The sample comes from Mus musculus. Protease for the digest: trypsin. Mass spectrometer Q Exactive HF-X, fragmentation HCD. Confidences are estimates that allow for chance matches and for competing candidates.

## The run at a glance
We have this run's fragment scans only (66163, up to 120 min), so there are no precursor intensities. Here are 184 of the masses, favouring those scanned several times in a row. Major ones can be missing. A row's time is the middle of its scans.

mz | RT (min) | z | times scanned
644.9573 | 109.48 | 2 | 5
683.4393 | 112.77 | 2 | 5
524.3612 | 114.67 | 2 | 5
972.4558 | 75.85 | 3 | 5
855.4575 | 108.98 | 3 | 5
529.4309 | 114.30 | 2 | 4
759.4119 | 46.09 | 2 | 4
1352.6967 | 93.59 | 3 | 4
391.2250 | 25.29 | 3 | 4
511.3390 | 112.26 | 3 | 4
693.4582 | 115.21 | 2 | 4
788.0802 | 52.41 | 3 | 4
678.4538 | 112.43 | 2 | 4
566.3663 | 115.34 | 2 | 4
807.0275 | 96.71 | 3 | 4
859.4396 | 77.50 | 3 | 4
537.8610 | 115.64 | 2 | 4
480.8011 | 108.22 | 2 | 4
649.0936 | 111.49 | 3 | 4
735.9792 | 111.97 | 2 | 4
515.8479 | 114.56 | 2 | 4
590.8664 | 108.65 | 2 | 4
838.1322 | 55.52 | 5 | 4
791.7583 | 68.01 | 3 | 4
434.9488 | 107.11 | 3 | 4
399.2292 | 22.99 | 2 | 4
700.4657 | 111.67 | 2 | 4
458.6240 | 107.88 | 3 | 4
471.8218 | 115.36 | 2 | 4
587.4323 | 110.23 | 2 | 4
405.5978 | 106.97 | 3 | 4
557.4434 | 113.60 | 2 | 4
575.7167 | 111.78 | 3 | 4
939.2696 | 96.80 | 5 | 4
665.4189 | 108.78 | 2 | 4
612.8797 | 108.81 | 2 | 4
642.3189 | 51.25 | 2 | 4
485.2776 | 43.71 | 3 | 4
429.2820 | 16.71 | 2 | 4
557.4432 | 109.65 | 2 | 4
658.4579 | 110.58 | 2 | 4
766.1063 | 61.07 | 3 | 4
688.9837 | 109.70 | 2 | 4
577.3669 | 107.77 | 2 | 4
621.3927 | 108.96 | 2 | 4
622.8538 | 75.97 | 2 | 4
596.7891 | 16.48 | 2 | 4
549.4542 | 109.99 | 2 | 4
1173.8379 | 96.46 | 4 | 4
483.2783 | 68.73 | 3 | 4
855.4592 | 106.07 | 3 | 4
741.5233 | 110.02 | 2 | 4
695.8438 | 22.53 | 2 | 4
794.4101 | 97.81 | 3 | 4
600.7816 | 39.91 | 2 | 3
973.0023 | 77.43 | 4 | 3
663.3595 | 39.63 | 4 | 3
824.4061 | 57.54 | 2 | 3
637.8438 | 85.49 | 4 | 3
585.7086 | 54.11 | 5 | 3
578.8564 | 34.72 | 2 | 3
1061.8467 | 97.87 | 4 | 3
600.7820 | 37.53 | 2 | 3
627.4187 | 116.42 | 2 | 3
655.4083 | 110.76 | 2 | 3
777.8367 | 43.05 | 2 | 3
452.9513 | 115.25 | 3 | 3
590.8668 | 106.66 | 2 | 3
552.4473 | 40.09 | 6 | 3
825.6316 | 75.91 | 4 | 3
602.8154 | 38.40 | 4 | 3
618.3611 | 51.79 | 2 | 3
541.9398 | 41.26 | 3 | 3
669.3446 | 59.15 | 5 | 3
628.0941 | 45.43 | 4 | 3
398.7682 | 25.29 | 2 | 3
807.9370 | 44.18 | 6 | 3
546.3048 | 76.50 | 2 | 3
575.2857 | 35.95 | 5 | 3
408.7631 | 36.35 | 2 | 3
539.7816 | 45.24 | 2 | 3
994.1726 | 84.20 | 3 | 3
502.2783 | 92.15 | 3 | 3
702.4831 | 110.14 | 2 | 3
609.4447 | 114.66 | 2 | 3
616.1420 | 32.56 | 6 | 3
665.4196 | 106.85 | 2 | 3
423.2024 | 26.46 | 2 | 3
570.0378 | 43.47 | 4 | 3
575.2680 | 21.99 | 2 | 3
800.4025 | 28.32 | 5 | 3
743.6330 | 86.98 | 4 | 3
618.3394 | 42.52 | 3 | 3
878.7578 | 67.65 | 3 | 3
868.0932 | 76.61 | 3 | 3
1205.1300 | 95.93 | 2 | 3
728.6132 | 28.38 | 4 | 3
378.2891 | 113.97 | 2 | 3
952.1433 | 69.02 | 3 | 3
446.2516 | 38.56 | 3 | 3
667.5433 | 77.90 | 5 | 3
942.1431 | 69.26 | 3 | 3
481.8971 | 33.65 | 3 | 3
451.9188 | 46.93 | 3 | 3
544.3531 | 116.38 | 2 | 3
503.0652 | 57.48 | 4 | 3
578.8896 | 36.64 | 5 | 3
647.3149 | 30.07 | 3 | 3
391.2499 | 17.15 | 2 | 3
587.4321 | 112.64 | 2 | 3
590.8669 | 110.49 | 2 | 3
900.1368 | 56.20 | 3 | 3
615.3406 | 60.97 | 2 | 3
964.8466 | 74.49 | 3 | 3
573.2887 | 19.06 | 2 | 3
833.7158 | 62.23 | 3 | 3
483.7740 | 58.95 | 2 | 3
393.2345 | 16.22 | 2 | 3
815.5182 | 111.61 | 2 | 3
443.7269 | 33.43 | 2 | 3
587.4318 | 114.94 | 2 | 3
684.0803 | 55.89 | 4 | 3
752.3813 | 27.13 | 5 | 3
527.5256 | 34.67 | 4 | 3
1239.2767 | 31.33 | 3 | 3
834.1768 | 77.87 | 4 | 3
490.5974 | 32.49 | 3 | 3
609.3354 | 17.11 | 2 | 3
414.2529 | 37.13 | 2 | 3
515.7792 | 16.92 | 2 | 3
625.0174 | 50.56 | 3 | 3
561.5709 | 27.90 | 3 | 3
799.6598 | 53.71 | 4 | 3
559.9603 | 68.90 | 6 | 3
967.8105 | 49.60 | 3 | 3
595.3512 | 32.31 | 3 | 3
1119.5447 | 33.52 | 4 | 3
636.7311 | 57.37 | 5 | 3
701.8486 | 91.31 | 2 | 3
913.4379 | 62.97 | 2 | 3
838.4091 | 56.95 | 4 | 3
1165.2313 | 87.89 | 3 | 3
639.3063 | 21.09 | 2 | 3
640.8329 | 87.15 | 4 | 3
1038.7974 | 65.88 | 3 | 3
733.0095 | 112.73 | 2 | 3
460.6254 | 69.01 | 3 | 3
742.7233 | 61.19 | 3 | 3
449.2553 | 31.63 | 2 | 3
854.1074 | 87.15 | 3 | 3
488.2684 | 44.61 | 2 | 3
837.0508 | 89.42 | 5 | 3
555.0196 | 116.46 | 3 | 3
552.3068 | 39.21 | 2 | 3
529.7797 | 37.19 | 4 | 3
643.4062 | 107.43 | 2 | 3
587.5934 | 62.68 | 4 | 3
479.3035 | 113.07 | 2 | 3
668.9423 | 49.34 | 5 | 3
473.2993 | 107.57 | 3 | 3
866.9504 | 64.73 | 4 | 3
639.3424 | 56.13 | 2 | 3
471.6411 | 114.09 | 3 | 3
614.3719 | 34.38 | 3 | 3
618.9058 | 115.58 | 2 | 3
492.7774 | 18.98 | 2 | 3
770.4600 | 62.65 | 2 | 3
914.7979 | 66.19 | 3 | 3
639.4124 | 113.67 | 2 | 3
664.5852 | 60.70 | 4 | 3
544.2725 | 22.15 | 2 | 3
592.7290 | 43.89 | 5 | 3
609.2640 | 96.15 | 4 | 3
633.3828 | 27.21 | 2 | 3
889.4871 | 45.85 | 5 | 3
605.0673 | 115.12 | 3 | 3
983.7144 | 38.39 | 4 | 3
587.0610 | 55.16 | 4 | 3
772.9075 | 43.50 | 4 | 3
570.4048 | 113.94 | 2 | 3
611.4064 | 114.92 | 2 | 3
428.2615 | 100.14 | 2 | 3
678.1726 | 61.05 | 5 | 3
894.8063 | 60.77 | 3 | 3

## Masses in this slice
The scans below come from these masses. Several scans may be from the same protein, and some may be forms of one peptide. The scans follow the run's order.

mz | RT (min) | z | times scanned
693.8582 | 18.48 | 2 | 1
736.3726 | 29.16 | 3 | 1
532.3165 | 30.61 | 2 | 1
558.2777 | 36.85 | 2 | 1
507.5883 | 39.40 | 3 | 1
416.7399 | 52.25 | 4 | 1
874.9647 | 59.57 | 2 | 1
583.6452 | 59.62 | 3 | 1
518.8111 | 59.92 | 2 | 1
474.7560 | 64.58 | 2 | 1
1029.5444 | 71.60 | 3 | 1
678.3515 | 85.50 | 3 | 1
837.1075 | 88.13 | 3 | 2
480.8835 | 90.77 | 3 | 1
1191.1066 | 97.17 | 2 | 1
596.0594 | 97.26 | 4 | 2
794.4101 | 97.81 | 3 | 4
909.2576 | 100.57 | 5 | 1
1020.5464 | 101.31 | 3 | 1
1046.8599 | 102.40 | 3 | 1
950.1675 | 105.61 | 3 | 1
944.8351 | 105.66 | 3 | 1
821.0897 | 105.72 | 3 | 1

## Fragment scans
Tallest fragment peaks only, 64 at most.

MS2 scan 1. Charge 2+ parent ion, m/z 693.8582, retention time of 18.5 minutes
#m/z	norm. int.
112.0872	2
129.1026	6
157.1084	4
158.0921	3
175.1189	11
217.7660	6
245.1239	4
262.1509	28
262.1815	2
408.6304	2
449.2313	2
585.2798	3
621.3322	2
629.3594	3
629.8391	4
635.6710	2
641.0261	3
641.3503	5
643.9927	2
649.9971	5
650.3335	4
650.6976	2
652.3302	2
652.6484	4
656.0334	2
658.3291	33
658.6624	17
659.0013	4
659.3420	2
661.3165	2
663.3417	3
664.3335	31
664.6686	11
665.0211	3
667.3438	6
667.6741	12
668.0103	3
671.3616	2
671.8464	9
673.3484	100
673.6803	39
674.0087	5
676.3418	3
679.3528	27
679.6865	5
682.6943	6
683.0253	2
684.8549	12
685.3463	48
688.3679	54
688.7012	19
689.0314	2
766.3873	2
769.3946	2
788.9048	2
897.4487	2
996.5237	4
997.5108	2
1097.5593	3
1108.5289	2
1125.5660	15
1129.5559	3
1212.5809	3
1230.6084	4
Fragment annotation: 175.1189 -> y1+ +R, 262.1509 -> y2+ +S, 1129.5559 -> y10+, 1230.6084 -> y11+ +T, 769.3946 -> b7+, 897.4487 -> b8+ +Q, 449.2313 -> b8++, 996.5237 -> b9+ +V, 1125.5660 -> b10+ +E, 157.1084 -> y1-H2O+, 158.0921 -> y1-NH3+, 245.1239 -> y2-NH3+, 1108.5289 -> b10-NH3+, 684.8549 -> p-H2O++, 685.3463 -> p-NH3++, 112.0872 -> imm R-NH3
Call: RTGPTQQQVESR, 99%
Source protein: MAPK regulated corepressor interacting protein 2 (Mcrip2, Q9CQB2)

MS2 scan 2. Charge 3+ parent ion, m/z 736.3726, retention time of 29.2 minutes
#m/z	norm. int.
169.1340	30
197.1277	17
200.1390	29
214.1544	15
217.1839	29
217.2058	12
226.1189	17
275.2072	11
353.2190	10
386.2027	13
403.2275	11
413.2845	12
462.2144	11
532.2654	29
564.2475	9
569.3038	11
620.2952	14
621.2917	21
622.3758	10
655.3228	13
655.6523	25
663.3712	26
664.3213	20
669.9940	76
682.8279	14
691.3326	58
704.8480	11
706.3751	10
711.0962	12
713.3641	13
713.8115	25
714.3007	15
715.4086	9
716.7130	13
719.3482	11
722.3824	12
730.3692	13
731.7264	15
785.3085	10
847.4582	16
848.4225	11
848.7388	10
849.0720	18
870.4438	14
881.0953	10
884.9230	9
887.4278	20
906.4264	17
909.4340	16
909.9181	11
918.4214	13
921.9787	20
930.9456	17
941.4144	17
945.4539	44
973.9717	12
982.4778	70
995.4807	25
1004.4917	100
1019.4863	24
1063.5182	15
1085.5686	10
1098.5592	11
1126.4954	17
Fragment annotation: no assignments
Call: no reliable match

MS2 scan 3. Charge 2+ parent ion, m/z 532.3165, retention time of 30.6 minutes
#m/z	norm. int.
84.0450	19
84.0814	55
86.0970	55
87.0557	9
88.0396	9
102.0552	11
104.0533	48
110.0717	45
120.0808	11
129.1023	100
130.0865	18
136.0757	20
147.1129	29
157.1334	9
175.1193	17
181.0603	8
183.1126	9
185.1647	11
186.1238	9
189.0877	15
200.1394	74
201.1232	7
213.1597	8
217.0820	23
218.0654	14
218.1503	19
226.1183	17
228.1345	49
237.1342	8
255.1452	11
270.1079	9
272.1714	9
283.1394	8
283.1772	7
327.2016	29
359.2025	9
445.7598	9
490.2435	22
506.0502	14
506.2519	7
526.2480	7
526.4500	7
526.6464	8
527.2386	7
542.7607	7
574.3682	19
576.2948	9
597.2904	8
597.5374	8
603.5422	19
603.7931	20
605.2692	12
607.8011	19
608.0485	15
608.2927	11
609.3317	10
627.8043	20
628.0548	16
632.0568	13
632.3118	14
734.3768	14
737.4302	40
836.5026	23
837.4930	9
Fragment annotation: 147.1129 -> y1+ +K, 574.3682 -> y5+, 737.4302 -> y6+ +Y, 836.5026 -> y7+ +V, 228.1345 -> b2+ +NL, 327.2016 -> b3+ +V, 129.1023 -> y1-H2O+, 130.0865 -> y1-NH3+, 87.0557 -> a1+, 200.1394 -> a2+, 84.0814 -> imm K-NH3, 86.0970 -> imm L/I, 136.0757 -> imm Y
Call: NLVYGTIRK, 98%
Source protein: Protein mono-ADP-ribosyltransferase PARP12 (Parp12, Q8BZ20)

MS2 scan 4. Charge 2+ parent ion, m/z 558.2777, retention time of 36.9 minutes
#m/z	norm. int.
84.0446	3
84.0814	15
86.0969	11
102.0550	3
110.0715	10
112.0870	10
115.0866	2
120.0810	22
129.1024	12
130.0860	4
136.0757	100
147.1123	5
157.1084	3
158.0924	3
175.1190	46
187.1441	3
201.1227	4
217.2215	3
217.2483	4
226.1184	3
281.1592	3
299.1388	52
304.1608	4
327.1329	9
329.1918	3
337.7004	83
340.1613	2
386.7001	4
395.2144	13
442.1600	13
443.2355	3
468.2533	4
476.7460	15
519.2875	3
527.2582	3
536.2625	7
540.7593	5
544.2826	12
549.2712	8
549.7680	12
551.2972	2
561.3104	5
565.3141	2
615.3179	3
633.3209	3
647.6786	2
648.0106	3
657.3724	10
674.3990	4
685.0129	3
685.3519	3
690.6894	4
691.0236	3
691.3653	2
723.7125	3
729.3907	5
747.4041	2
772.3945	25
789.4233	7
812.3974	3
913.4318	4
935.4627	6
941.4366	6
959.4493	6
Fragment annotation: 175.1190 -> y1+ +R, 304.1608 -> y2+ +E, 561.3104 -> y4+ +TR, 281.1592 -> y4++, 674.3990 -> y5+ +L, 337.7004 -> y5++, 789.4233 -> y6+ +D, 395.2144 -> y6++, 476.7460 -> y7++ +Y, 327.1329 -> b2+ +YY, 442.1600 -> b3+ +D, 812.3974 -> b6+ +LTR, 941.4366 -> b7+ +E, 157.1084 -> y1-H2O+, 158.0924 -> y1-NH3+, 443.2355 -> y3-NH3+, 544.2826 -> y4-NH3+, 657.3724 -> y5-NH3+, 329.1918 -> y5-NH3++, 772.3945 -> y6-NH3+, 386.7001 -> y6-NH3++, 935.4627 -> y7-NH3+, 299.1388 -> a2+, 549.2712 -> p-H2O++, 549.7680 -> p-NH3++, 84.0446 -> imm E-H2O, 86.0969 -> imm L/I, 102.0550 -> imm E, 112.0870 -> imm R-NH3, 136.0757 -> imm Y
Call: YYDLTRER, 99%
Source protein: 2-oxoglutarate dehydrogenase complex component E1 (Ogdh, Q60597)

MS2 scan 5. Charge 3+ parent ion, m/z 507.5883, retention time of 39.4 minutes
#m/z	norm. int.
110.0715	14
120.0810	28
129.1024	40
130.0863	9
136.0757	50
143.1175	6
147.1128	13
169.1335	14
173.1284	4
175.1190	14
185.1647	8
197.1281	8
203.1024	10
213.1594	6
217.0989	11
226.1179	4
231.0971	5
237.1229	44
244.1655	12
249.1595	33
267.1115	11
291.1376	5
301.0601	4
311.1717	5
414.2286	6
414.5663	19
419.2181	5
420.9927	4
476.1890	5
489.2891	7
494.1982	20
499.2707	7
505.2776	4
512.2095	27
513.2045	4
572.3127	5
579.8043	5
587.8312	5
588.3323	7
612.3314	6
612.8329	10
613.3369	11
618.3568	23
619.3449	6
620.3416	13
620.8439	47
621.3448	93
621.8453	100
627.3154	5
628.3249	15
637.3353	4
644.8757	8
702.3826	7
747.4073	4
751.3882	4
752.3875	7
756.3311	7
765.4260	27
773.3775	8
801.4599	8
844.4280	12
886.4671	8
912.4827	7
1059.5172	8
Fragment annotation: 147.1128 -> y1+ +K, 618.3568 -> y5+, 765.4260 -> y6+ +F, 505.2776 -> y8++ +PF, 267.1115 -> b2+ +HE, 512.2095 -> b5+ +ASS, 756.3311 -> b7+ +PF, 129.1024 -> y1-H2O+, 130.0863 -> y1-NH3+, 494.1982 -> b5-H2O+, 110.0715 -> imm H, 120.0810 -> imm F
Call: HEASSPFFSDRLK, 99%
Source protein: Tissue-type plasminogen activator (Plat, P11214)

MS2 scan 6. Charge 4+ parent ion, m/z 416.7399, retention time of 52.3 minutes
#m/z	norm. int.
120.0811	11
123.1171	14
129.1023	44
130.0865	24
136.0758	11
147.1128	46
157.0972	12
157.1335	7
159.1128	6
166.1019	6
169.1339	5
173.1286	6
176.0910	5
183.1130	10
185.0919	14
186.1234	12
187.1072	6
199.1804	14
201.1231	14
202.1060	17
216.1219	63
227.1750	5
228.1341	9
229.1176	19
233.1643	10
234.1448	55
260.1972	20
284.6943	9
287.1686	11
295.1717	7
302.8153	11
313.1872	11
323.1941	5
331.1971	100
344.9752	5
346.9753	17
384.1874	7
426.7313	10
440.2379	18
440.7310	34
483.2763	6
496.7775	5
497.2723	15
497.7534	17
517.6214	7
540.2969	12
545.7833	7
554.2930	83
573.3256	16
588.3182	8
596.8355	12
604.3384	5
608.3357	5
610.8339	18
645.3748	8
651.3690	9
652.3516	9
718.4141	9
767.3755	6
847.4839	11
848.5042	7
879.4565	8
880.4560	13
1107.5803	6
Fragment annotation: 147.1128 -> y1+ +K, 234.1448 -> y2+ +S, 331.1971 -> y3+ +P, 166.1019 -> y3++, 718.4141 -> y13++, 517.6214 -> y14+++ +D, 229.1176 -> b2+ +LD, 880.4560 -> b8+, 440.7310 -> b8++, 497.2723 -> b9++ +I, 1107.5803 -> b10+ +N, 554.2930 -> b10++, 610.8339 -> b11++ +L, 129.1023 -> y1-H2O+, 130.0865 -> y1-NH3+, 313.1872 -> y3-H2O+, 157.0972 -> y3-H2O++, 545.7833 -> b10-NH3++, 201.1231 -> a2+, 185.0919 -> internal-PS, 186.1234 -> internal-GK, 199.1804 -> internal-LI-CO, 227.1750 -> internal-LI, 228.1341 -> internal-IN
Call: LDSGKELHINLIPSK, 98%
Source protein: Heat shock protein HSP 90-alpha (Hsp90aa1, P07901)

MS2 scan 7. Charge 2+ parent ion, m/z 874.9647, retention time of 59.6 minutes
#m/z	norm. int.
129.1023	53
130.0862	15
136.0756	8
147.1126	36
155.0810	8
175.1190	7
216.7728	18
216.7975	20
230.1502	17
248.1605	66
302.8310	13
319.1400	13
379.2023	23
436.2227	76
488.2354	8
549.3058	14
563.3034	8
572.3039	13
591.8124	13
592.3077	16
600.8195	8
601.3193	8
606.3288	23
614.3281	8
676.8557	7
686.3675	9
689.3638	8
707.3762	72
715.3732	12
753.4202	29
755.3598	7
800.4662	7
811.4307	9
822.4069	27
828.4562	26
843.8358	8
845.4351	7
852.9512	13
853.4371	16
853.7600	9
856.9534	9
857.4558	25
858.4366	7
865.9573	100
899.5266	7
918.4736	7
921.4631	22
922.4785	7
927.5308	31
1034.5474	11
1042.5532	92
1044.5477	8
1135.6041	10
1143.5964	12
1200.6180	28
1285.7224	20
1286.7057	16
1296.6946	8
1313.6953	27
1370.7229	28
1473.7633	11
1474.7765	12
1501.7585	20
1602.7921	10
Fragment annotation: 147.1126 -> y1+ +K, 248.1605 -> y2+ +T, 379.2023 -> y3+ +M, 436.2227 -> y4+ +G, 549.3058 -> y5+ +I, 606.3288 -> y6+ +G, 707.3762 -> y7+ +T, 822.4069 -> y8+ +D, 921.4631 -> y9+ +V, 1034.5474 -> y10+ +I, 1135.6041 -> y11+ +T, 753.4202 -> y14++ +RTL, 614.3281 -> b5+, 715.3732 -> b6+ +T, 828.4562 -> b7+ +I, 927.5308 -> b8+ +V, 1042.5532 -> b9+ +D, 1143.5964 -> b10+ +T, 572.3039 -> b10++, 1200.6180 -> b11+ +G, 600.8195 -> b11++, 1313.6953 -> b12+ +I, 1370.7229 -> b13+ +G, 1501.7585 -> b14+ +M, 1602.7921 -> b15+ +T, 129.1023 -> y1-H2O+, 130.0862 -> y1-NH3+, 230.1502 -> y2-H2O+, 689.3638 -> y7-H2O+, 811.4307 -> b7-NH3+, 563.3034 -> b10-H2O++, 591.8124 -> b11-H2O++, 592.3077 -> b11-NH3++, 1296.6946 -> b12-NH3+, 676.8557 -> b13-H2O++, 800.4662 -> a7+, 899.5266 -> a8+, 1473.7633 -> a14+, 865.9573 -> p-H2O++, 601.3193 -> b11++ 13C, 1474.7765 -> a14+ 13C
Call: QDRTLTIVDTGIGMTK, 99%
Source protein: Heat shock protein HSP 90-alpha (Hsp90aa1, P07901)

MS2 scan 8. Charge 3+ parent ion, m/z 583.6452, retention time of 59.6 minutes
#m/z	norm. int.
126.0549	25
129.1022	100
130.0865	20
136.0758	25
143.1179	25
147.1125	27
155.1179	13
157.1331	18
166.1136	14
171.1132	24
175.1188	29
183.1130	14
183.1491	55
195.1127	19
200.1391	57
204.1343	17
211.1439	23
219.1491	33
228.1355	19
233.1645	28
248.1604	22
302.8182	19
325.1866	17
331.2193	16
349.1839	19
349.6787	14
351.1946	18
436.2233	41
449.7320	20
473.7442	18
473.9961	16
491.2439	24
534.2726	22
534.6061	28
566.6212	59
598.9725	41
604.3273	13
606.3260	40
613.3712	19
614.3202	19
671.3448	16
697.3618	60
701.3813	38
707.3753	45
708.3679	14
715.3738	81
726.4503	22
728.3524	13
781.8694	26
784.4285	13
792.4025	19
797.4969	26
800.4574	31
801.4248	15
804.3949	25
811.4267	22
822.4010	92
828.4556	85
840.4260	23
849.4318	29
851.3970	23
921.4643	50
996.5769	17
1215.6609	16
Same neutral mass as scan 7, in a different charge state and at about the same time. The peaks in common include that scan's b7+, y1+, y2+, y4+, y6+, y7+, y8+ and y9+.
Fragment annotation: 147.1125 -> y1+ +K, 248.1604 -> y2+ +T, 436.2233 -> y4+ +GM, 606.3260 -> y6+ +GI, 707.3753 -> y7+ +T, 822.4010 -> y8+ +D, 921.4643 -> y9+ +V, 614.3202 -> b5+, 715.3738 -> b6+ +T, 828.4556 -> b7+ +I, 129.1022 -> y1-H2O+, 130.0865 -> y1-NH3+, 804.3949 -> y8-H2O+, 697.3618 -> b6-H2O+, 349.1839 -> b6-H2O++, 349.6787 -> b6-NH3++, 811.4267 -> b7-NH3+, 800.4574 -> a7+, 228.1355 -> internal-GIG
Call: QDRTLTIVDTGIGMTK, 99%
Source protein: Heat shock protein HSP 90-alpha (Hsp90aa1, P07901)

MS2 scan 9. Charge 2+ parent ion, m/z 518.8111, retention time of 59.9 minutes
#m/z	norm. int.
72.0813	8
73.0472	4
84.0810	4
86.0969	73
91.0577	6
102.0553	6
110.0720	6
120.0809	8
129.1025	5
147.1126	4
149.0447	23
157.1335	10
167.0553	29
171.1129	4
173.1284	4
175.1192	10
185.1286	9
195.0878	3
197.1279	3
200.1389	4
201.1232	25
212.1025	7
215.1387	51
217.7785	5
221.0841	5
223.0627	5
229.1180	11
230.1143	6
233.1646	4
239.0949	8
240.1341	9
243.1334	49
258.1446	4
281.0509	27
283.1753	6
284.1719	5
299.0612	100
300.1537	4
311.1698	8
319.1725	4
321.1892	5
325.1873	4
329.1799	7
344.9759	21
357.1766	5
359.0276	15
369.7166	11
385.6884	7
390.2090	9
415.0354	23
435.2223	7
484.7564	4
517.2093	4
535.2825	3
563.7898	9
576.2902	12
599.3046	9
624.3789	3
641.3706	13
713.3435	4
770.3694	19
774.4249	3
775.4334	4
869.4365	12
Fragment annotation: 147.1126 -> y1+ +K, 284.1719 -> y2+ +H, 624.3789 -> y5+ +NLL, 229.1180 -> b2+ +DL, 300.1537 -> b3+ +A, 129.1025 -> y1-H2O+, 201.1232 -> a2+, 84.0810 -> imm K-NH3, 86.0969 -> imm L/I, 110.0720 -> imm H
Call: DLALNLLHK, 98%
Source protein: Apoptosis-enhancing nuclease (Aen, Q9CZI9)
Likely interfering peptide: LEIAGTVVGHWAGSR (3+), giving 175.1192 -> y1+, 243.1334 -> b2+, 319.1725 -> y3+, 390.2090 -> y4+, 576.2902 -> y5+, 713.3435 -> y6+, 770.3694 -> y7+, 869.4365 -> y8+

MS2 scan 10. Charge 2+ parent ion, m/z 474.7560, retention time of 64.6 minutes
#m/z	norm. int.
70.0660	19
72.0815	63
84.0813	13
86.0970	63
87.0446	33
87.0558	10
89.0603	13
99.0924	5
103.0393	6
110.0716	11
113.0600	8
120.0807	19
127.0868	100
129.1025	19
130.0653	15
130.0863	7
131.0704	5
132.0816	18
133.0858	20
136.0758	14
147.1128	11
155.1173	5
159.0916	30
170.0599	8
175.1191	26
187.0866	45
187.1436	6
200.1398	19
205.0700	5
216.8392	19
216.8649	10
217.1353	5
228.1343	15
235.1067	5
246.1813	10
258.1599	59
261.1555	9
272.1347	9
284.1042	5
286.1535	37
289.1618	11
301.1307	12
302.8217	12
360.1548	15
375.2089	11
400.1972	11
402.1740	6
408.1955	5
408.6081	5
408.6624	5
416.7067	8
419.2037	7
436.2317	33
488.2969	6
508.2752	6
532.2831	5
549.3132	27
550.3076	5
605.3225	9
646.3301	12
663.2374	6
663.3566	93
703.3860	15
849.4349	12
Fragment annotation: 175.1191 -> y1+ +R, 289.1618 -> y2+ +N, 436.2317 -> y3+ +F, 549.3132 -> y4+ +I, 663.3566 -> y5+ +N, 849.4349 -> y6+ +W, 286.1535 -> b2+ +VW, 400.1972 -> b3+ +N, 272.1347 -> y2-NH3+, 419.2037 -> y3-NH3+, 532.2831 -> y4-NH3+, 646.3301 -> y5-NH3+, 416.7067 -> y6-NH3++, 258.1599 -> a2+, 200.1398 -> internal-NI-CO, 228.1343 -> internal-NI, 301.1307 -> internal-WN, 72.0815 -> imm V, 86.0970 -> imm L/I, 87.0558 -> imm N, 120.0807 -> imm F, 159.0916 -> imm W
Call: VWNIFNR, 99%
Source protein: Protein mono-ADP-ribosyltransferase PARP12 (Parp12, Q8BZ20)

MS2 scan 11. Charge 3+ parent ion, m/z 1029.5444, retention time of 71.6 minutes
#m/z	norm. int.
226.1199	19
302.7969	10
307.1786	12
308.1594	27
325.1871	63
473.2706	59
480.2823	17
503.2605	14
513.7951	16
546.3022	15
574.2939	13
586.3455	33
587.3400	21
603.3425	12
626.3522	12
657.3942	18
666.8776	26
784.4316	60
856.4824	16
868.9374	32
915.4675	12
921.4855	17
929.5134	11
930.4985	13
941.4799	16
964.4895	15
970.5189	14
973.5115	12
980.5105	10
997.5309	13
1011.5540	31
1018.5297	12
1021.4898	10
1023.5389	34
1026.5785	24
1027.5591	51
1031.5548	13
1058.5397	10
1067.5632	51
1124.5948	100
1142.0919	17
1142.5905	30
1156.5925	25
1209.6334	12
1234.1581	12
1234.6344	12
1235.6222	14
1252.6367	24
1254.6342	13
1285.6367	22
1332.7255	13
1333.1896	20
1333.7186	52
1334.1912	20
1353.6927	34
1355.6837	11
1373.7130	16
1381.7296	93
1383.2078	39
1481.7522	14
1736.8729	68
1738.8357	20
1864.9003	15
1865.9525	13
Fragment annotation: 503.2605 -> y5+, 574.2939 -> y6+ +A, 784.4316 -> y8+ +PL, 970.5189 -> y9+ +W, 1067.5632 -> y10+ +P, 1124.5948 -> y11+ +G, 1252.6367 -> y12+ +Q, 1353.6927 -> y13+ +T, 1481.7522 -> y14+ +Q, 1736.8729 -> y17+ +PSA, 868.9374 -> y17++, 1864.9003 -> y18+ +Q, 1142.0919 -> y22++, 1234.1581 -> y24++ +AL, 1333.1896 -> y26++ +PT, 1381.7296 -> y27++ +P, 921.4855 -> y27+++, 226.1199 -> b2+ +QP, 325.1871 -> b3+ +V, 1234.6344 -> y12-H2O+, 1235.6222 -> y12-NH3+, 980.5105 -> y19-H2O++, 307.1786 -> b3-H2O+, 308.1594 -> b3-NH3+, 546.3022 -> b11-H2O++, 603.3425 -> b12-NH3++, 1332.7255 -> b13-H2O+, 1333.7186 -> b13-NH3+, 666.8776 -> b13-H2O++, 973.5115 -> b19-NH3++, 1023.5389 -> p-H2O+++, 480.2823 -> internal-PPTAL, 1142.5905 -> y22++ 13C
Call: QPVPPTALPAHLQPSAQTQGPWPLASSGPR, 99%
Source protein: MAPK regulated corepressor interacting protein 2 (Mcrip2, Q9CQB2)

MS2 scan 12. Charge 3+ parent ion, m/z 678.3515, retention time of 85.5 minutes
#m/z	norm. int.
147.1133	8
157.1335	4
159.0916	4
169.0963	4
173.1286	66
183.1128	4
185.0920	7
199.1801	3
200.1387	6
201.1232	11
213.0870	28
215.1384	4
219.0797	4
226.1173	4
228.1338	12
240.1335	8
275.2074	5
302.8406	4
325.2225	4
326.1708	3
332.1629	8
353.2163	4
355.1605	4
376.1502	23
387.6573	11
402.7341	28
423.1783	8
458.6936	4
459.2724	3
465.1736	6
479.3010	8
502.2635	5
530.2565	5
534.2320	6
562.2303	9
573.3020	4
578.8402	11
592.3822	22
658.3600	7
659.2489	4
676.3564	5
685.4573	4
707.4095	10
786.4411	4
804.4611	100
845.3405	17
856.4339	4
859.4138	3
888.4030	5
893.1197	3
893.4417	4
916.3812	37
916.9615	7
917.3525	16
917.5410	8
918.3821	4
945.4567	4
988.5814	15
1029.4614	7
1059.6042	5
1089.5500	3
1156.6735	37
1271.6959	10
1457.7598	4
Fragment annotation: 147.1133 -> y1+ +K, 275.2074 -> y2+ +K, 479.3010 -> y4+ +GF, 592.3822 -> y5+ +L, 707.4095 -> y6+ +D, 804.4611 -> y7+ +P, 402.7341 -> y7++, 917.5410 -> y8+ +L, 459.2724 -> y8++, 988.5814 -> y9+ +A, 1156.6735 -> y11+ +PA, 578.8402 -> y11++, 1271.6959 -> y12+ +D, 916.9615 -> y16++, 201.1232 -> b2+ +SI, 786.4411 -> y7-H2O+, 183.1128 -> b2-H2O+, 173.1286 -> a2+, 169.0963 -> internal-PA, 185.0920 -> internal-PD-CO, 213.0870 -> internal-PD, 240.1335 -> internal-PAA, 326.1708 -> internal-IPD, 353.2163 -> internal-PAAL, 355.1605 -> internal-DPAA, 376.1502 -> internal-PDY, 465.1736 -> internal-DYW, 530.2565 -> internal-PDLGF, 562.2303 -> internal-PDYW, 658.3600 -> internal-PDLGFK, 159.0916 -> imm W
Call: SIPDYWDPAALPDLGFKK, 99%
Source protein: Protein mono-ADP-ribosyltransferase PARP12 (Parp12, Q8BZ20)

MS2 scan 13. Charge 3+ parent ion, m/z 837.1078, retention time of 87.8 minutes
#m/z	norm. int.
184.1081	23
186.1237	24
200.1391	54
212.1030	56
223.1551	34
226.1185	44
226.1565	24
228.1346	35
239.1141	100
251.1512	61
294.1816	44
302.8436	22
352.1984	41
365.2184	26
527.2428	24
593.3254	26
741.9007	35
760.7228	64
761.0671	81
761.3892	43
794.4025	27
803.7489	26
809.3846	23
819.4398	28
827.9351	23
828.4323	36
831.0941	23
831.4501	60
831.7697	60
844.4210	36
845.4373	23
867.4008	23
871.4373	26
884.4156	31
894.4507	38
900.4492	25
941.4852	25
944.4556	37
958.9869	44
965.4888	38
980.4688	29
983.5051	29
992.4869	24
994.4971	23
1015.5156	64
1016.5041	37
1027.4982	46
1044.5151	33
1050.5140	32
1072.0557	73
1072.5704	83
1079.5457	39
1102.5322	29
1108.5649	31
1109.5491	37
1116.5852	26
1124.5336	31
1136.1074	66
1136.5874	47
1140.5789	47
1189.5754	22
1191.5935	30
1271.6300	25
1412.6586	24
Fragment annotation: 294.1816 -> y2+ +FK, 365.2184 -> y3+ +A, 593.3254 -> y5+ +LD, 1027.4982 -> y9+, 900.4492 -> y15++, 1015.5156 -> y17++ +TE, 1072.0557 -> y18++ +L, 1140.5789 -> y19++ +H, 760.7228 -> y19+++, 794.4025 -> y20+++ +T, 184.1081 -> b3++ +KTH, 741.9007 -> b12++, 827.9351 -> b14++ +TA, 958.9869 -> b16++ +FD, 1108.5649 -> b19++ +LDA, 1124.5336 -> y10-H2O+, 819.4398 -> b14-NH3++, 831.0941 -> p-H2O+++, 352.1984 -> internal-THL, 828.4323 -> b14++ 13C
Call: KTHLTELQRFLDTAFDLDAFK, 90%
Source protein: 2-oxoglutarate dehydrogenase complex component E1 (Ogdh, Q60597)

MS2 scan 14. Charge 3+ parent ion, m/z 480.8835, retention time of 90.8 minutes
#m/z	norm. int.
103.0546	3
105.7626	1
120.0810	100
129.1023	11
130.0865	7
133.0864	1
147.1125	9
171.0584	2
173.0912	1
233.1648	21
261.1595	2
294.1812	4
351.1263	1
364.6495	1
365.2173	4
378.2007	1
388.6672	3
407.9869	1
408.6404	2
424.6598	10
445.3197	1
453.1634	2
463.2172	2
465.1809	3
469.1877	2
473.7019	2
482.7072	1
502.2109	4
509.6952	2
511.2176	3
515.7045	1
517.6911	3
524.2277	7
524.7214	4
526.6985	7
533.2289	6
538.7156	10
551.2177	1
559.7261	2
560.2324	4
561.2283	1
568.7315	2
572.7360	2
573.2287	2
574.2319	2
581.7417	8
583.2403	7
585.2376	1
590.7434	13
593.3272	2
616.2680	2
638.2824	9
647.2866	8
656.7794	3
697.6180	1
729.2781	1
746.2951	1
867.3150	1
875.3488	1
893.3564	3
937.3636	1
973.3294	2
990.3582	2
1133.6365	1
Against scan 13, this peptide measures about 1068.67 Da lighter. Recurring here: that scan's y2+, y3+ and y5+.
Fragment annotation: 147.1125 -> y1+ +K, 294.1812 -> y2+ +F, 365.2173 -> y3+ +A, 593.3272 -> y5+ +LD, 746.2951 -> y6+ +D[Cation:Ca], 482.7072 -> y8++ +AF, 533.2289 -> y9++ +T, 590.7434 -> y10++ +D, 647.2866 -> y11++ +L, 261.1595 -> b2+ +FL, 129.1023 -> y1-H2O+, 130.0865 -> y1-NH3+, 463.2172 -> y4-NH3+, 729.2781 -> y6-NH3+, 364.6495 -> y6-H2O++, 473.7019 -> y8-H2O++, 524.2277 -> y9-H2O++, 524.7214 -> y9-NH3++, 581.7417 -> y10-H2O++, 638.2824 -> y11-H2O++, 233.1648 -> a2+, 173.0912 -> internal-TA, 120.0810 -> imm F
Call: FLDTAFDLDAFK plus a calcium ion in place of two protons (+37.947 Da), site not determined, 90%
Source protein: 2-oxoglutarate dehydrogenase complex component E1 (Ogdh, Q60597)

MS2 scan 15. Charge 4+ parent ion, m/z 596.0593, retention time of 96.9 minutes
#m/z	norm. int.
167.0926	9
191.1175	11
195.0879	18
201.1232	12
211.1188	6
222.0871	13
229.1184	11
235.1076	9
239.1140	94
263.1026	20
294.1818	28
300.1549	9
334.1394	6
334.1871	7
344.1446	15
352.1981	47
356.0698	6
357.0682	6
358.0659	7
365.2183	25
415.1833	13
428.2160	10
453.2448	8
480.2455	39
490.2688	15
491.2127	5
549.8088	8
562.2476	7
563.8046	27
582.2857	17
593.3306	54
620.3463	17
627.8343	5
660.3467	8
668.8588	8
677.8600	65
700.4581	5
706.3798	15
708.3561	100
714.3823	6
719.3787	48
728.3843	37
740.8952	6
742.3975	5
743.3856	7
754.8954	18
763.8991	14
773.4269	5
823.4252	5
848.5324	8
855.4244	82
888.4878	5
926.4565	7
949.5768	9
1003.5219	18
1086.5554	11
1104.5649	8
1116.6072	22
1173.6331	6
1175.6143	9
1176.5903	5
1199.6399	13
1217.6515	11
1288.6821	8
Compared with scan 13, the neutral mass is about 128.09 Da lighter. Recurring here: that scan's y2+, y3+ and y5+. Moved by the same mass, divided by the ion's charge: scan 13's b12++ to 677.8600 (b11++ here), b14++ to 763.8991 (b13++ here).
Fragment annotation: 294.1818 -> y2+ +FK, 365.2183 -> y3+ +A, 480.2455 -> y4+ +D, 593.3306 -> y5+ +L, 708.3561 -> y6+ +D, 855.4244 -> y7+ +F, 428.2160 -> y7++, 926.4565 -> y8+ +A, 239.1140 -> b2+ +TH, 352.1981 -> b3+ +L, 453.2448 -> b4+ +T, 582.2857 -> b5+ +E, 823.4252 -> b7+ +LQ, 490.2688 -> b8++ +R, 563.8046 -> b9++ +F, 620.3463 -> b10++ +L, 677.8600 -> b11++ +D, 728.3843 -> b12++ +T, 763.8991 -> b13++ +A, 334.1871 -> b3-H2O+, 668.8588 -> b11-H2O++, 719.3787 -> b12-H2O++, 754.8954 -> b13-H2O++, 211.1188 -> a2+, 201.1232 -> internal-LD-CO, 229.1184 -> internal-LD, 235.1076 -> internal-FD-CO, 263.1026 -> internal-FD, 300.1549 -> internal-LDA, 334.1394 -> internal-AFD, 344.1446 -> internal-DLD, 415.1833 -> internal-DLDA, 491.2127 -> internal-FDLD
Call: THLTELQRFLDTAFDLDAFK, 99%
Source protein: 2-oxoglutarate dehydrogenase complex component E1 (Ogdh, Q60597)

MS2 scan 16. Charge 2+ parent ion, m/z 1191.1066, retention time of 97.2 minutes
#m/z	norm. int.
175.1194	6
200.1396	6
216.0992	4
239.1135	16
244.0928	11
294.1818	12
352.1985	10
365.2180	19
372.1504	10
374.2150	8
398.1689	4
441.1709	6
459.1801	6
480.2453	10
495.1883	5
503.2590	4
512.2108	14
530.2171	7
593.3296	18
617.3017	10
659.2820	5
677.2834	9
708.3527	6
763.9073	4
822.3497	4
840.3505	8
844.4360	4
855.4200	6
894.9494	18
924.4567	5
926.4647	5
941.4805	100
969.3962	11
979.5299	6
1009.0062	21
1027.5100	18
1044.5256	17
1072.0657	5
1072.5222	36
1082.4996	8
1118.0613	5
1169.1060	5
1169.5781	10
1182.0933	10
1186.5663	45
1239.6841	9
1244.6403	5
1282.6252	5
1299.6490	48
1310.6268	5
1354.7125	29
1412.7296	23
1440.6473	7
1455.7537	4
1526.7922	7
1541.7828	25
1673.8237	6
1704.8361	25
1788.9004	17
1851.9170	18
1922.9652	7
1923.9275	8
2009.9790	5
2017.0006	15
The same neutral mass as scan 15, at another charge and at about the same time. Shared peaks include that scan's b13++, y2+, y3+, y4+, y5+, y6+, y7+ and y8+.
Fragment annotation: 294.1818 -> y2+ +FK, 365.2180 -> y3+ +A, 480.2453 -> y4+ +D, 593.3296 -> y5+ +L, 708.3527 -> y6+ +D, 855.4200 -> y7+ +F, 926.4647 -> y8+ +A, 1027.5100 -> y9+ +T, 1072.0657 -> y18++, 239.1135 -> b2+ +TH, 352.1985 -> b3+ +L, 979.5299 -> b8+, 1239.6841 -> b10+ +FL, 1354.7125 -> b11+ +D, 1455.7537 -> b12+ +T, 1526.7922 -> b13+ +A, 763.9073 -> b13++, 1788.9004 -> b15+ +FD, 894.9494 -> b15++, 2017.0006 -> b17+ +LD, 1009.0062 -> b17++, 1044.5256 -> b18++ +A, 1118.0613 -> b19++ +F, 1182.0933 -> p-H2O++
Call: THLTELQRFLDTAFDLDAFK, 99%
Source protein: 2-oxoglutarate dehydrogenase complex component E1 (Ogdh, Q60597)

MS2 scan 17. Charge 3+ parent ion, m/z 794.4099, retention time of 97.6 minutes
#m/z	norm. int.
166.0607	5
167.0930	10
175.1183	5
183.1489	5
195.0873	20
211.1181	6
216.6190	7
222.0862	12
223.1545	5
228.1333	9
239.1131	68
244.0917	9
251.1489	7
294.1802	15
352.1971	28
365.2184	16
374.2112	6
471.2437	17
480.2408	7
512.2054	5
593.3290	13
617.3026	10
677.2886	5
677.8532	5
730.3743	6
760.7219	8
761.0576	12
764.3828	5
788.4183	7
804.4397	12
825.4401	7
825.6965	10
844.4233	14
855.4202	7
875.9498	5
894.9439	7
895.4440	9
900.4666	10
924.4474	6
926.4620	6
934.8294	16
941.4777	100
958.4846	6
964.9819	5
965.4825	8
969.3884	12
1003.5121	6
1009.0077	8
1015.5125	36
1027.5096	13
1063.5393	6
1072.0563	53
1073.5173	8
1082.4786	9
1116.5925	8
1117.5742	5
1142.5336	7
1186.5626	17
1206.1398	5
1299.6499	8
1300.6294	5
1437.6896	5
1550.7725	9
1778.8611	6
The same neutral mass as scan 15, in a different charge state. The peaks in common include that scan's b3+, b11++, y2+, y3+, y4+, y5+, y7+ and y8+.
Fragment annotation: 294.1802 -> y2+ +FK, 365.2184 -> y3+ +A, 480.2408 -> y4+ +D, 593.3290 -> y5+ +L, 855.4202 -> y7+ +FD, 926.4620 -> y8+ +A, 1027.5096 -> y9+ +T, 1142.5336 -> y10+ +D, 900.4666 -> y15++, 964.9819 -> y16++ +E, 1015.5125 -> y17++ +T, 1072.0563 -> y18++ +L, 760.7219 -> y19+++ +H, 239.1131 -> b2+ +TH, 352.1971 -> b3+ +L, 677.8532 -> b11++, 894.9439 -> b15++, 1009.0077 -> b17++ +LD, 1063.5393 -> y18-NH3++, 211.1181 -> a2+, 223.1545 -> internal-HL-CO, 251.1489 -> internal-HL, 761.0576 -> y19+++ 13C, 895.4440 -> b15++ 13C, 965.4825 -> y16++ 13C
Call: THLTELQRFLDTAFDLDAFK, 99%
Source protein: 2-oxoglutarate dehydrogenase complex component E1 (Ogdh, Q60597)

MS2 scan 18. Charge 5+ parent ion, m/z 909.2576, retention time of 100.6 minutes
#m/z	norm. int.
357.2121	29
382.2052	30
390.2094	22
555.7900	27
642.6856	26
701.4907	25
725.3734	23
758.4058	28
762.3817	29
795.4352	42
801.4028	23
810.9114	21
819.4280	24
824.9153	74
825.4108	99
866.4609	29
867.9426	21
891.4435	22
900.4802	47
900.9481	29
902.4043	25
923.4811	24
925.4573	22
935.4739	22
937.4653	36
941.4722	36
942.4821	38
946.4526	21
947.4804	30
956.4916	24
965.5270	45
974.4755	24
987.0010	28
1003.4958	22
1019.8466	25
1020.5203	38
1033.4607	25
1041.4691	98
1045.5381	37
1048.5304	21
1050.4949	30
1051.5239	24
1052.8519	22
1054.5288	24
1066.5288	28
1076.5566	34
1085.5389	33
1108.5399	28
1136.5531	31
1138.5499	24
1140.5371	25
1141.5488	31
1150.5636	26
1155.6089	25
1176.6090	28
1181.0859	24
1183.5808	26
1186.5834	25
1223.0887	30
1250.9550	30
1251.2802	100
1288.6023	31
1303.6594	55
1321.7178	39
Fragment annotation: no assignments
Call: no reliable match

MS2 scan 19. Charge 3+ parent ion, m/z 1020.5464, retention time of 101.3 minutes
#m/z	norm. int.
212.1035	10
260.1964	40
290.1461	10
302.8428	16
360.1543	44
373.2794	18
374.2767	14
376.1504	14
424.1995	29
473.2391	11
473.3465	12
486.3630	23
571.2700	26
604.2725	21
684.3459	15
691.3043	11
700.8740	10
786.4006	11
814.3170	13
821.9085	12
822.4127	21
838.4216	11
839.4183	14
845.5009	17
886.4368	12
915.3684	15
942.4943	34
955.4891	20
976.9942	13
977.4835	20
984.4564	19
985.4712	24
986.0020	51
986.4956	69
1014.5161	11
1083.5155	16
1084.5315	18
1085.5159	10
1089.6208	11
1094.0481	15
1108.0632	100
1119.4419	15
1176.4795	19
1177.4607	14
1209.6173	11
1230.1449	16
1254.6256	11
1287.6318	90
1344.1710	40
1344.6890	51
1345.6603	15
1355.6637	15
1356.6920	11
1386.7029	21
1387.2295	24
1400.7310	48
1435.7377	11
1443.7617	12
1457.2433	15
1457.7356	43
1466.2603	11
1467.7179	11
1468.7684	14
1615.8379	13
Fragment annotation: 260.1964 -> y2+ +LK, 373.2794 -> y3+ +L, 486.3630 -> y4+ +L, 845.5009 -> y7+ +PFD, 1089.6208 -> y9+ +PF, 821.9085 -> b14++, 942.4943 -> b16++ +QL, 986.0020 -> b17++ +S, 1108.0632 -> b19++ +PF, 1230.1449 -> b21++ +PF, 1287.6318 -> b22++ +D, 1344.1710 -> b23++ +L, 1400.7310 -> b24++ +L, 1457.2433 -> b25++ +L, 976.9942 -> b17-H2O++, 977.4835 -> b17-NH3++, 360.1543 -> internal-PFD, 473.2391 -> internal-PFDL, 604.2725 -> internal-PFPFD, 822.4127 -> b14++ 13C, 986.4956 -> b17++ 13C, 1457.7356 -> b25++ 13C
Call: ARNMEEEVAITRIEQLSPFPFDLLLK, 90%
Source protein: 2-oxoglutarate dehydrogenase complex component E1 (Ogdh, Q60597)

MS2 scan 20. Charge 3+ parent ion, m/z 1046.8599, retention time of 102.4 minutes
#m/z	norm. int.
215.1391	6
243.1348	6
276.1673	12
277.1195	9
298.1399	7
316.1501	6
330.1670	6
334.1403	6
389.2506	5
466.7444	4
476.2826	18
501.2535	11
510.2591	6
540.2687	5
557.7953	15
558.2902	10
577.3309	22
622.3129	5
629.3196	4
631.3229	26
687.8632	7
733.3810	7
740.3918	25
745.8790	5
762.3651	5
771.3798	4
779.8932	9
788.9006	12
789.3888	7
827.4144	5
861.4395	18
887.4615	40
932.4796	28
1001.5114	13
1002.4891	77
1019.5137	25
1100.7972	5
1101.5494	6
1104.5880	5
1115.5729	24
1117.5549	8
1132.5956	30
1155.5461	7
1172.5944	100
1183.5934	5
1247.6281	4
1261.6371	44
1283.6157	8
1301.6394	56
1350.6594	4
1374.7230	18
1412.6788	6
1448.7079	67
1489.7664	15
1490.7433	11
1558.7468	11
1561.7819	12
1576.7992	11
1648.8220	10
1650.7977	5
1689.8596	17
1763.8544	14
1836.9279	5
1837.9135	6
Fragment annotation: no assignments
Call: no reliable match

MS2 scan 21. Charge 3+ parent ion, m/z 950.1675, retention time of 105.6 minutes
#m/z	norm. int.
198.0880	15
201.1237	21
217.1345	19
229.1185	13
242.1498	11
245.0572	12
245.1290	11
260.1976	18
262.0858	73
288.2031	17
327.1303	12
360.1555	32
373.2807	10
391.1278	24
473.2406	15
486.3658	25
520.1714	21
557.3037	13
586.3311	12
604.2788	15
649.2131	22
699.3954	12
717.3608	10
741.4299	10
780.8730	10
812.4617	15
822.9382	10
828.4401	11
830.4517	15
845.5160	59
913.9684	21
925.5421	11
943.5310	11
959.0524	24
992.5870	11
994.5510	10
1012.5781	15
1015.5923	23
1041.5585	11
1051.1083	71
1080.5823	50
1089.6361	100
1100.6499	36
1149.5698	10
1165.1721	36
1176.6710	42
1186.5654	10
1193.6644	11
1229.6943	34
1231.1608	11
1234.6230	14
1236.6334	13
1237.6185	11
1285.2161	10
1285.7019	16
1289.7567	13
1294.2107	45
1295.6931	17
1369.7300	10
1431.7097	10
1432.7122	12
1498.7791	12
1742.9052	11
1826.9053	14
Against scan 19, the neutral mass is about 211.14 Da lighter. Shared peaks include scan 19's y2+, y3+, y4+, y7+ and y9+.
Fragment annotation: 260.1976 -> y2+ +LK, 373.2807 -> y3+ +L, 486.3658 -> y4+ +L, 845.5160 -> y7+ +PFD, 992.5870 -> y8+ +F, 1089.6361 -> y9+ +P, 1176.6710 -> y10+ +S, 1289.7567 -> y11+ +L, 959.0524 -> y16++, 1015.5923 -> y17++ +I, 1051.1083 -> y18++ +A, 1100.6499 -> y19++ +V, 1165.1721 -> y20++ +E, 1229.6943 -> y21++ +E, 1294.2107 -> y22++ +E, 262.0858 -> b2+ +NM[Oxidation], 391.1278 -> b3+ +E, 520.1714 -> b4+ +E, 649.2131 -> b5+ +E, 1285.2161 -> y22-H2O++, 1285.7019 -> y22-NH3++, 198.0880 -> b2-CH4SO+, 245.0572 -> b2-NH3+, 327.1303 -> b3-CH4SO+, 201.1237 -> internal-LS, 217.1345 -> internal-PF-CO, 229.1185 -> internal-EV, 242.1498 -> internal-QL, 245.1290 -> internal-PF, 360.1555 -> internal-PFD, 473.2406 -> internal-PFDL, 604.2788 -> internal-PFPFD, 717.3608 -> internal-PFPFDL
Call: NM[Oxidation]EEEVAITRIEQLSPFPFDLLLK, 99%
Source protein: 2-oxoglutarate dehydrogenase complex component E1 (Ogdh, Q60597)

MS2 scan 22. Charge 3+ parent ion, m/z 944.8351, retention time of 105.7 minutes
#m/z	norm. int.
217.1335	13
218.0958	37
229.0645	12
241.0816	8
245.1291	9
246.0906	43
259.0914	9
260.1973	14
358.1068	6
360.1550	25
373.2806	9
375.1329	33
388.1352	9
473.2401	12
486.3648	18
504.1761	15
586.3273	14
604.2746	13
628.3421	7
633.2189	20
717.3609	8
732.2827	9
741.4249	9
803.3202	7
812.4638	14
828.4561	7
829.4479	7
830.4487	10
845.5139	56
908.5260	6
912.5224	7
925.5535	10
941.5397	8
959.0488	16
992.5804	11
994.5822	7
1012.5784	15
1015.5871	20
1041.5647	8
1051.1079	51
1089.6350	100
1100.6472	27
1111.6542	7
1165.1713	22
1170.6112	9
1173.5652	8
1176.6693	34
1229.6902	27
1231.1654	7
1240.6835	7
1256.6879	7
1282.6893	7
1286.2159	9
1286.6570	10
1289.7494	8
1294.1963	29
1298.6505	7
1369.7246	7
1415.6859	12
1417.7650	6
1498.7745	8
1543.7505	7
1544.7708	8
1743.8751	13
Compared with scan 21, the neutral mass is about 16.00 Da lighter. Shared peaks include scan 21's y11+, y16++, y17++, y18++, y19++, y20++, y21++ and y22++. Shifted by that mass: scan 21's b2+ to 246.0906, b3+ to 375.1329, b4+ to 504.1761, b5+ to 633.2189.
Fragment annotation: 260.1973 -> y2+ +LK, 373.2806 -> y3+ +L, 486.3648 -> y4+ +L, 845.5139 -> y7+ +PFD, 992.5804 -> y8+ +F, 1089.6350 -> y9+ +P, 1176.6693 -> y10+ +S, 1289.7494 -> y11+ +L, 908.5260 -> y15++, 959.0488 -> y16++ +T, 1015.5871 -> y17++ +I, 1051.1079 -> y18++ +A, 1100.6472 -> y19++ +V, 1165.1713 -> y20++ +E, 1229.6902 -> y21++ +E, 1294.1963 -> y22++ +E, 246.0906 -> b2+ +NM, 375.1329 -> b3+ +E, 504.1761 -> b4+ +E, 633.2189 -> b5+ +E, 732.2827 -> b6+ +V, 803.3202 -> b7+ +A, 1173.5652 -> b10+ +ITR, 1286.6570 -> b11+ +I, 1415.6859 -> b12+ +E, 1543.7505 -> b13+ +Q, 1743.8751 -> b15+ +LS, 229.0645 -> b2-NH3+, 358.1068 -> b3-NH3+, 218.0958 -> a2+, 217.1335 -> internal-PF-CO, 241.0816 -> internal-EE-H2O, 245.1291 -> internal-PF, 259.0914 -> internal-EE, 360.1550 -> internal-PFD, 388.1352 -> internal-EEE, 473.2401 -> internal-PFDL, 586.3273 -> internal-PFDLL, 604.2746 -> internal-PFPFD, 717.3609 -> internal-PFPFDL
Call: NMEEEVAITRIEQLSPFPFDLLLK, 99%
Source protein: 2-oxoglutarate dehydrogenase complex component E1 (Ogdh, Q60597)

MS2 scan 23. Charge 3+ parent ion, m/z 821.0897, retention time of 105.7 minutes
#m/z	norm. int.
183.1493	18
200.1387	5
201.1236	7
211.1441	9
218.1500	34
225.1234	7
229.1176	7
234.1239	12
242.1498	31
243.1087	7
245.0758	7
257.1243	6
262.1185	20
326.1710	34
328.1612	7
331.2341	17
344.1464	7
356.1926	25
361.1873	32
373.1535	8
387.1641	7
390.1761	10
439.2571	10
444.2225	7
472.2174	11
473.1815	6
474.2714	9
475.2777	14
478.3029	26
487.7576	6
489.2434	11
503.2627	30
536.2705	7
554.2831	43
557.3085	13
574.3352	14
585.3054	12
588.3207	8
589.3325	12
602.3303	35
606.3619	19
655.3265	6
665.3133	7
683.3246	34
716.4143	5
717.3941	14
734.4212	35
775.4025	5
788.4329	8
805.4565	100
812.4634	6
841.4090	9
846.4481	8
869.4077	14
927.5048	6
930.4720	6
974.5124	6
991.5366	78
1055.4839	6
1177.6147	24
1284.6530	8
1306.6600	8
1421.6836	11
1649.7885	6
Fragment annotation: 218.1500 -> y2+ +AK, 331.2341 -> y3+ +L, 478.3029 -> y4+ +F, 606.3619 -> y5+ +Q, 734.4212 -> y6+ +Q, 805.4565 -> y7+ +A, 991.5366 -> y8+ +W, 1177.6147 -> y9+ +W, 1306.6600 -> y10+ +E, 1421.6836 -> y11+ +D, 1649.7885 -> y13+ +DL, 930.4720 -> y15++ +PI, 242.1498 -> b2+ +LQ, 356.1926 -> b3+ +N, 503.2627 -> b4+ +F, 602.3303 -> b5+ +V, 812.4634 -> b7+ +PI, 1284.6530 -> b11+, 200.1387 -> y2-H2O+, 201.1236 -> y2-NH3+, 589.3325 -> y5-NH3+, 717.3941 -> y6-NH3+, 788.4329 -> y7-NH3+, 974.5124 -> y8-NH3+, 487.7576 -> y8-NH3++, 225.1234 -> b2-NH3+, 585.3054 -> b5-NH3+, 574.3352 -> a5+, 183.1493 -> internal-PI-CO, 211.1441 -> internal-PI, 229.1176 -> internal-ID, 234.1239 -> internal-NF-CO, 243.1087 -> internal-QN, 245.0758 -> internal-DE, 257.1243 -> internal-QQ, 262.1185 -> internal-NF, 326.1710 -> internal-PID, 328.1612 -> internal-AQQ, 344.1464 -> internal-DLD, 361.1873 -> internal-NFV, 390.1761 -> internal-QNF, 439.2571 -> internal-PIDL, 489.2434 -> internal-QNFV, 554.2831 -> internal-PIDLD, 683.3246 -> internal-PIDLDE
Call: LQNFVPIDLDEWWAQQFLAK, 99%
Source protein: MAPK regulated corepressor interacting protein 2 (Mcrip2, Q9CQB2)

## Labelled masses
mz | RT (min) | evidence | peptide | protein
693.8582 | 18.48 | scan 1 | RTGPTQQQVESR | Mcrip2
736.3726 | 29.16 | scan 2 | unassigned | -
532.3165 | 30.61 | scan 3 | NLVYGTIRK | Parp12
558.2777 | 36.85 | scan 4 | YYDLTRER | Ogdh
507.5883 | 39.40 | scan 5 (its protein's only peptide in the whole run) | HEASSPFFSDRLK | Plat (rests on one peptide)
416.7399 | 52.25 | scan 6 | LDSGKELHINLIPSK | Hsp90aa1
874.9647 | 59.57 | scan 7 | QDRTLTIVDTGIGMTK | Hsp90aa1
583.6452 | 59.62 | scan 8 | QDRTLTIVDTGIGMTK | Hsp90aa1
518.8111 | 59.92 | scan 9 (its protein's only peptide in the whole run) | DLALNLLHK | Aen (rests on one peptide)
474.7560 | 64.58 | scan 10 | VWNIFNR | Parp12
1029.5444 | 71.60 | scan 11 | QPVPPTALPAHLQPSAQTQGPWPLASSGPR | Mcrip2
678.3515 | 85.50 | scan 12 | SIPDYWDPAALPDLGFKK | Parp12
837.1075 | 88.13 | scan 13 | KTHLTELQRFLDTAFDLDAFK | Ogdh
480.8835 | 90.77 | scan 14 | FLDTAFDLDAFK with a calcium ion in place of two protons (+37.947 Da); the site is not settled | Ogdh
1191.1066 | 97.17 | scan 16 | THLTELQRFLDTAFDLDAFK | Ogdh
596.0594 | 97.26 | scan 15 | THLTELQRFLDTAFDLDAFK | Ogdh
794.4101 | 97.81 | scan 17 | THLTELQRFLDTAFDLDAFK | Ogdh
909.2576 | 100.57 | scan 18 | unassigned | -
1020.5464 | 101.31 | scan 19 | ARNMEEEVAITRIEQLSPFPFDLLLK | Ogdh
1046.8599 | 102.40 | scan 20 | unassigned | -
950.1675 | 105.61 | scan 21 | NM[Oxidation]EEEVAITRIEQLSPFPFDLLLK | Ogdh
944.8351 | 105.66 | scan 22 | NMEEEVAITRIEQLSPFPFDLLLK | Ogdh
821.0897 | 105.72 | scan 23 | LQNFVPIDLDEWWAQQFLAK | Mcrip2

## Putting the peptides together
- Scans 1, 11 and 23: 3 peptides of MAPK regulated corepressor interacting protein 2 (Mcrip2, Q9CQB2). These scans cover residues 16-27, 36-65 and 136-155 of its 160 residues.
- Scans 3, 10 and 12: 3 peptides of Protein mono-ADP-ribosyltransferase PARP12 (Parp12, Q8BZ20). These scans cover residues 457-465, 493-510 and 523-529 of its 711 residues.
- Scans 4, 13, 14, 15, 16, 17, 19, 21 and 22: 6 peptides of 2-oxoglutarate dehydrogenase complex component E1 (Ogdh, Q60597). These scans cover residues 909-916, 918-943 and 1000-1020 of its 1023 residues.
- Scans 6, 7 and 8: 2 peptides of Heat shock protein HSP 90-alpha (Hsp90aa1, P07901). These scans cover residues 70-100 of its 733 residues.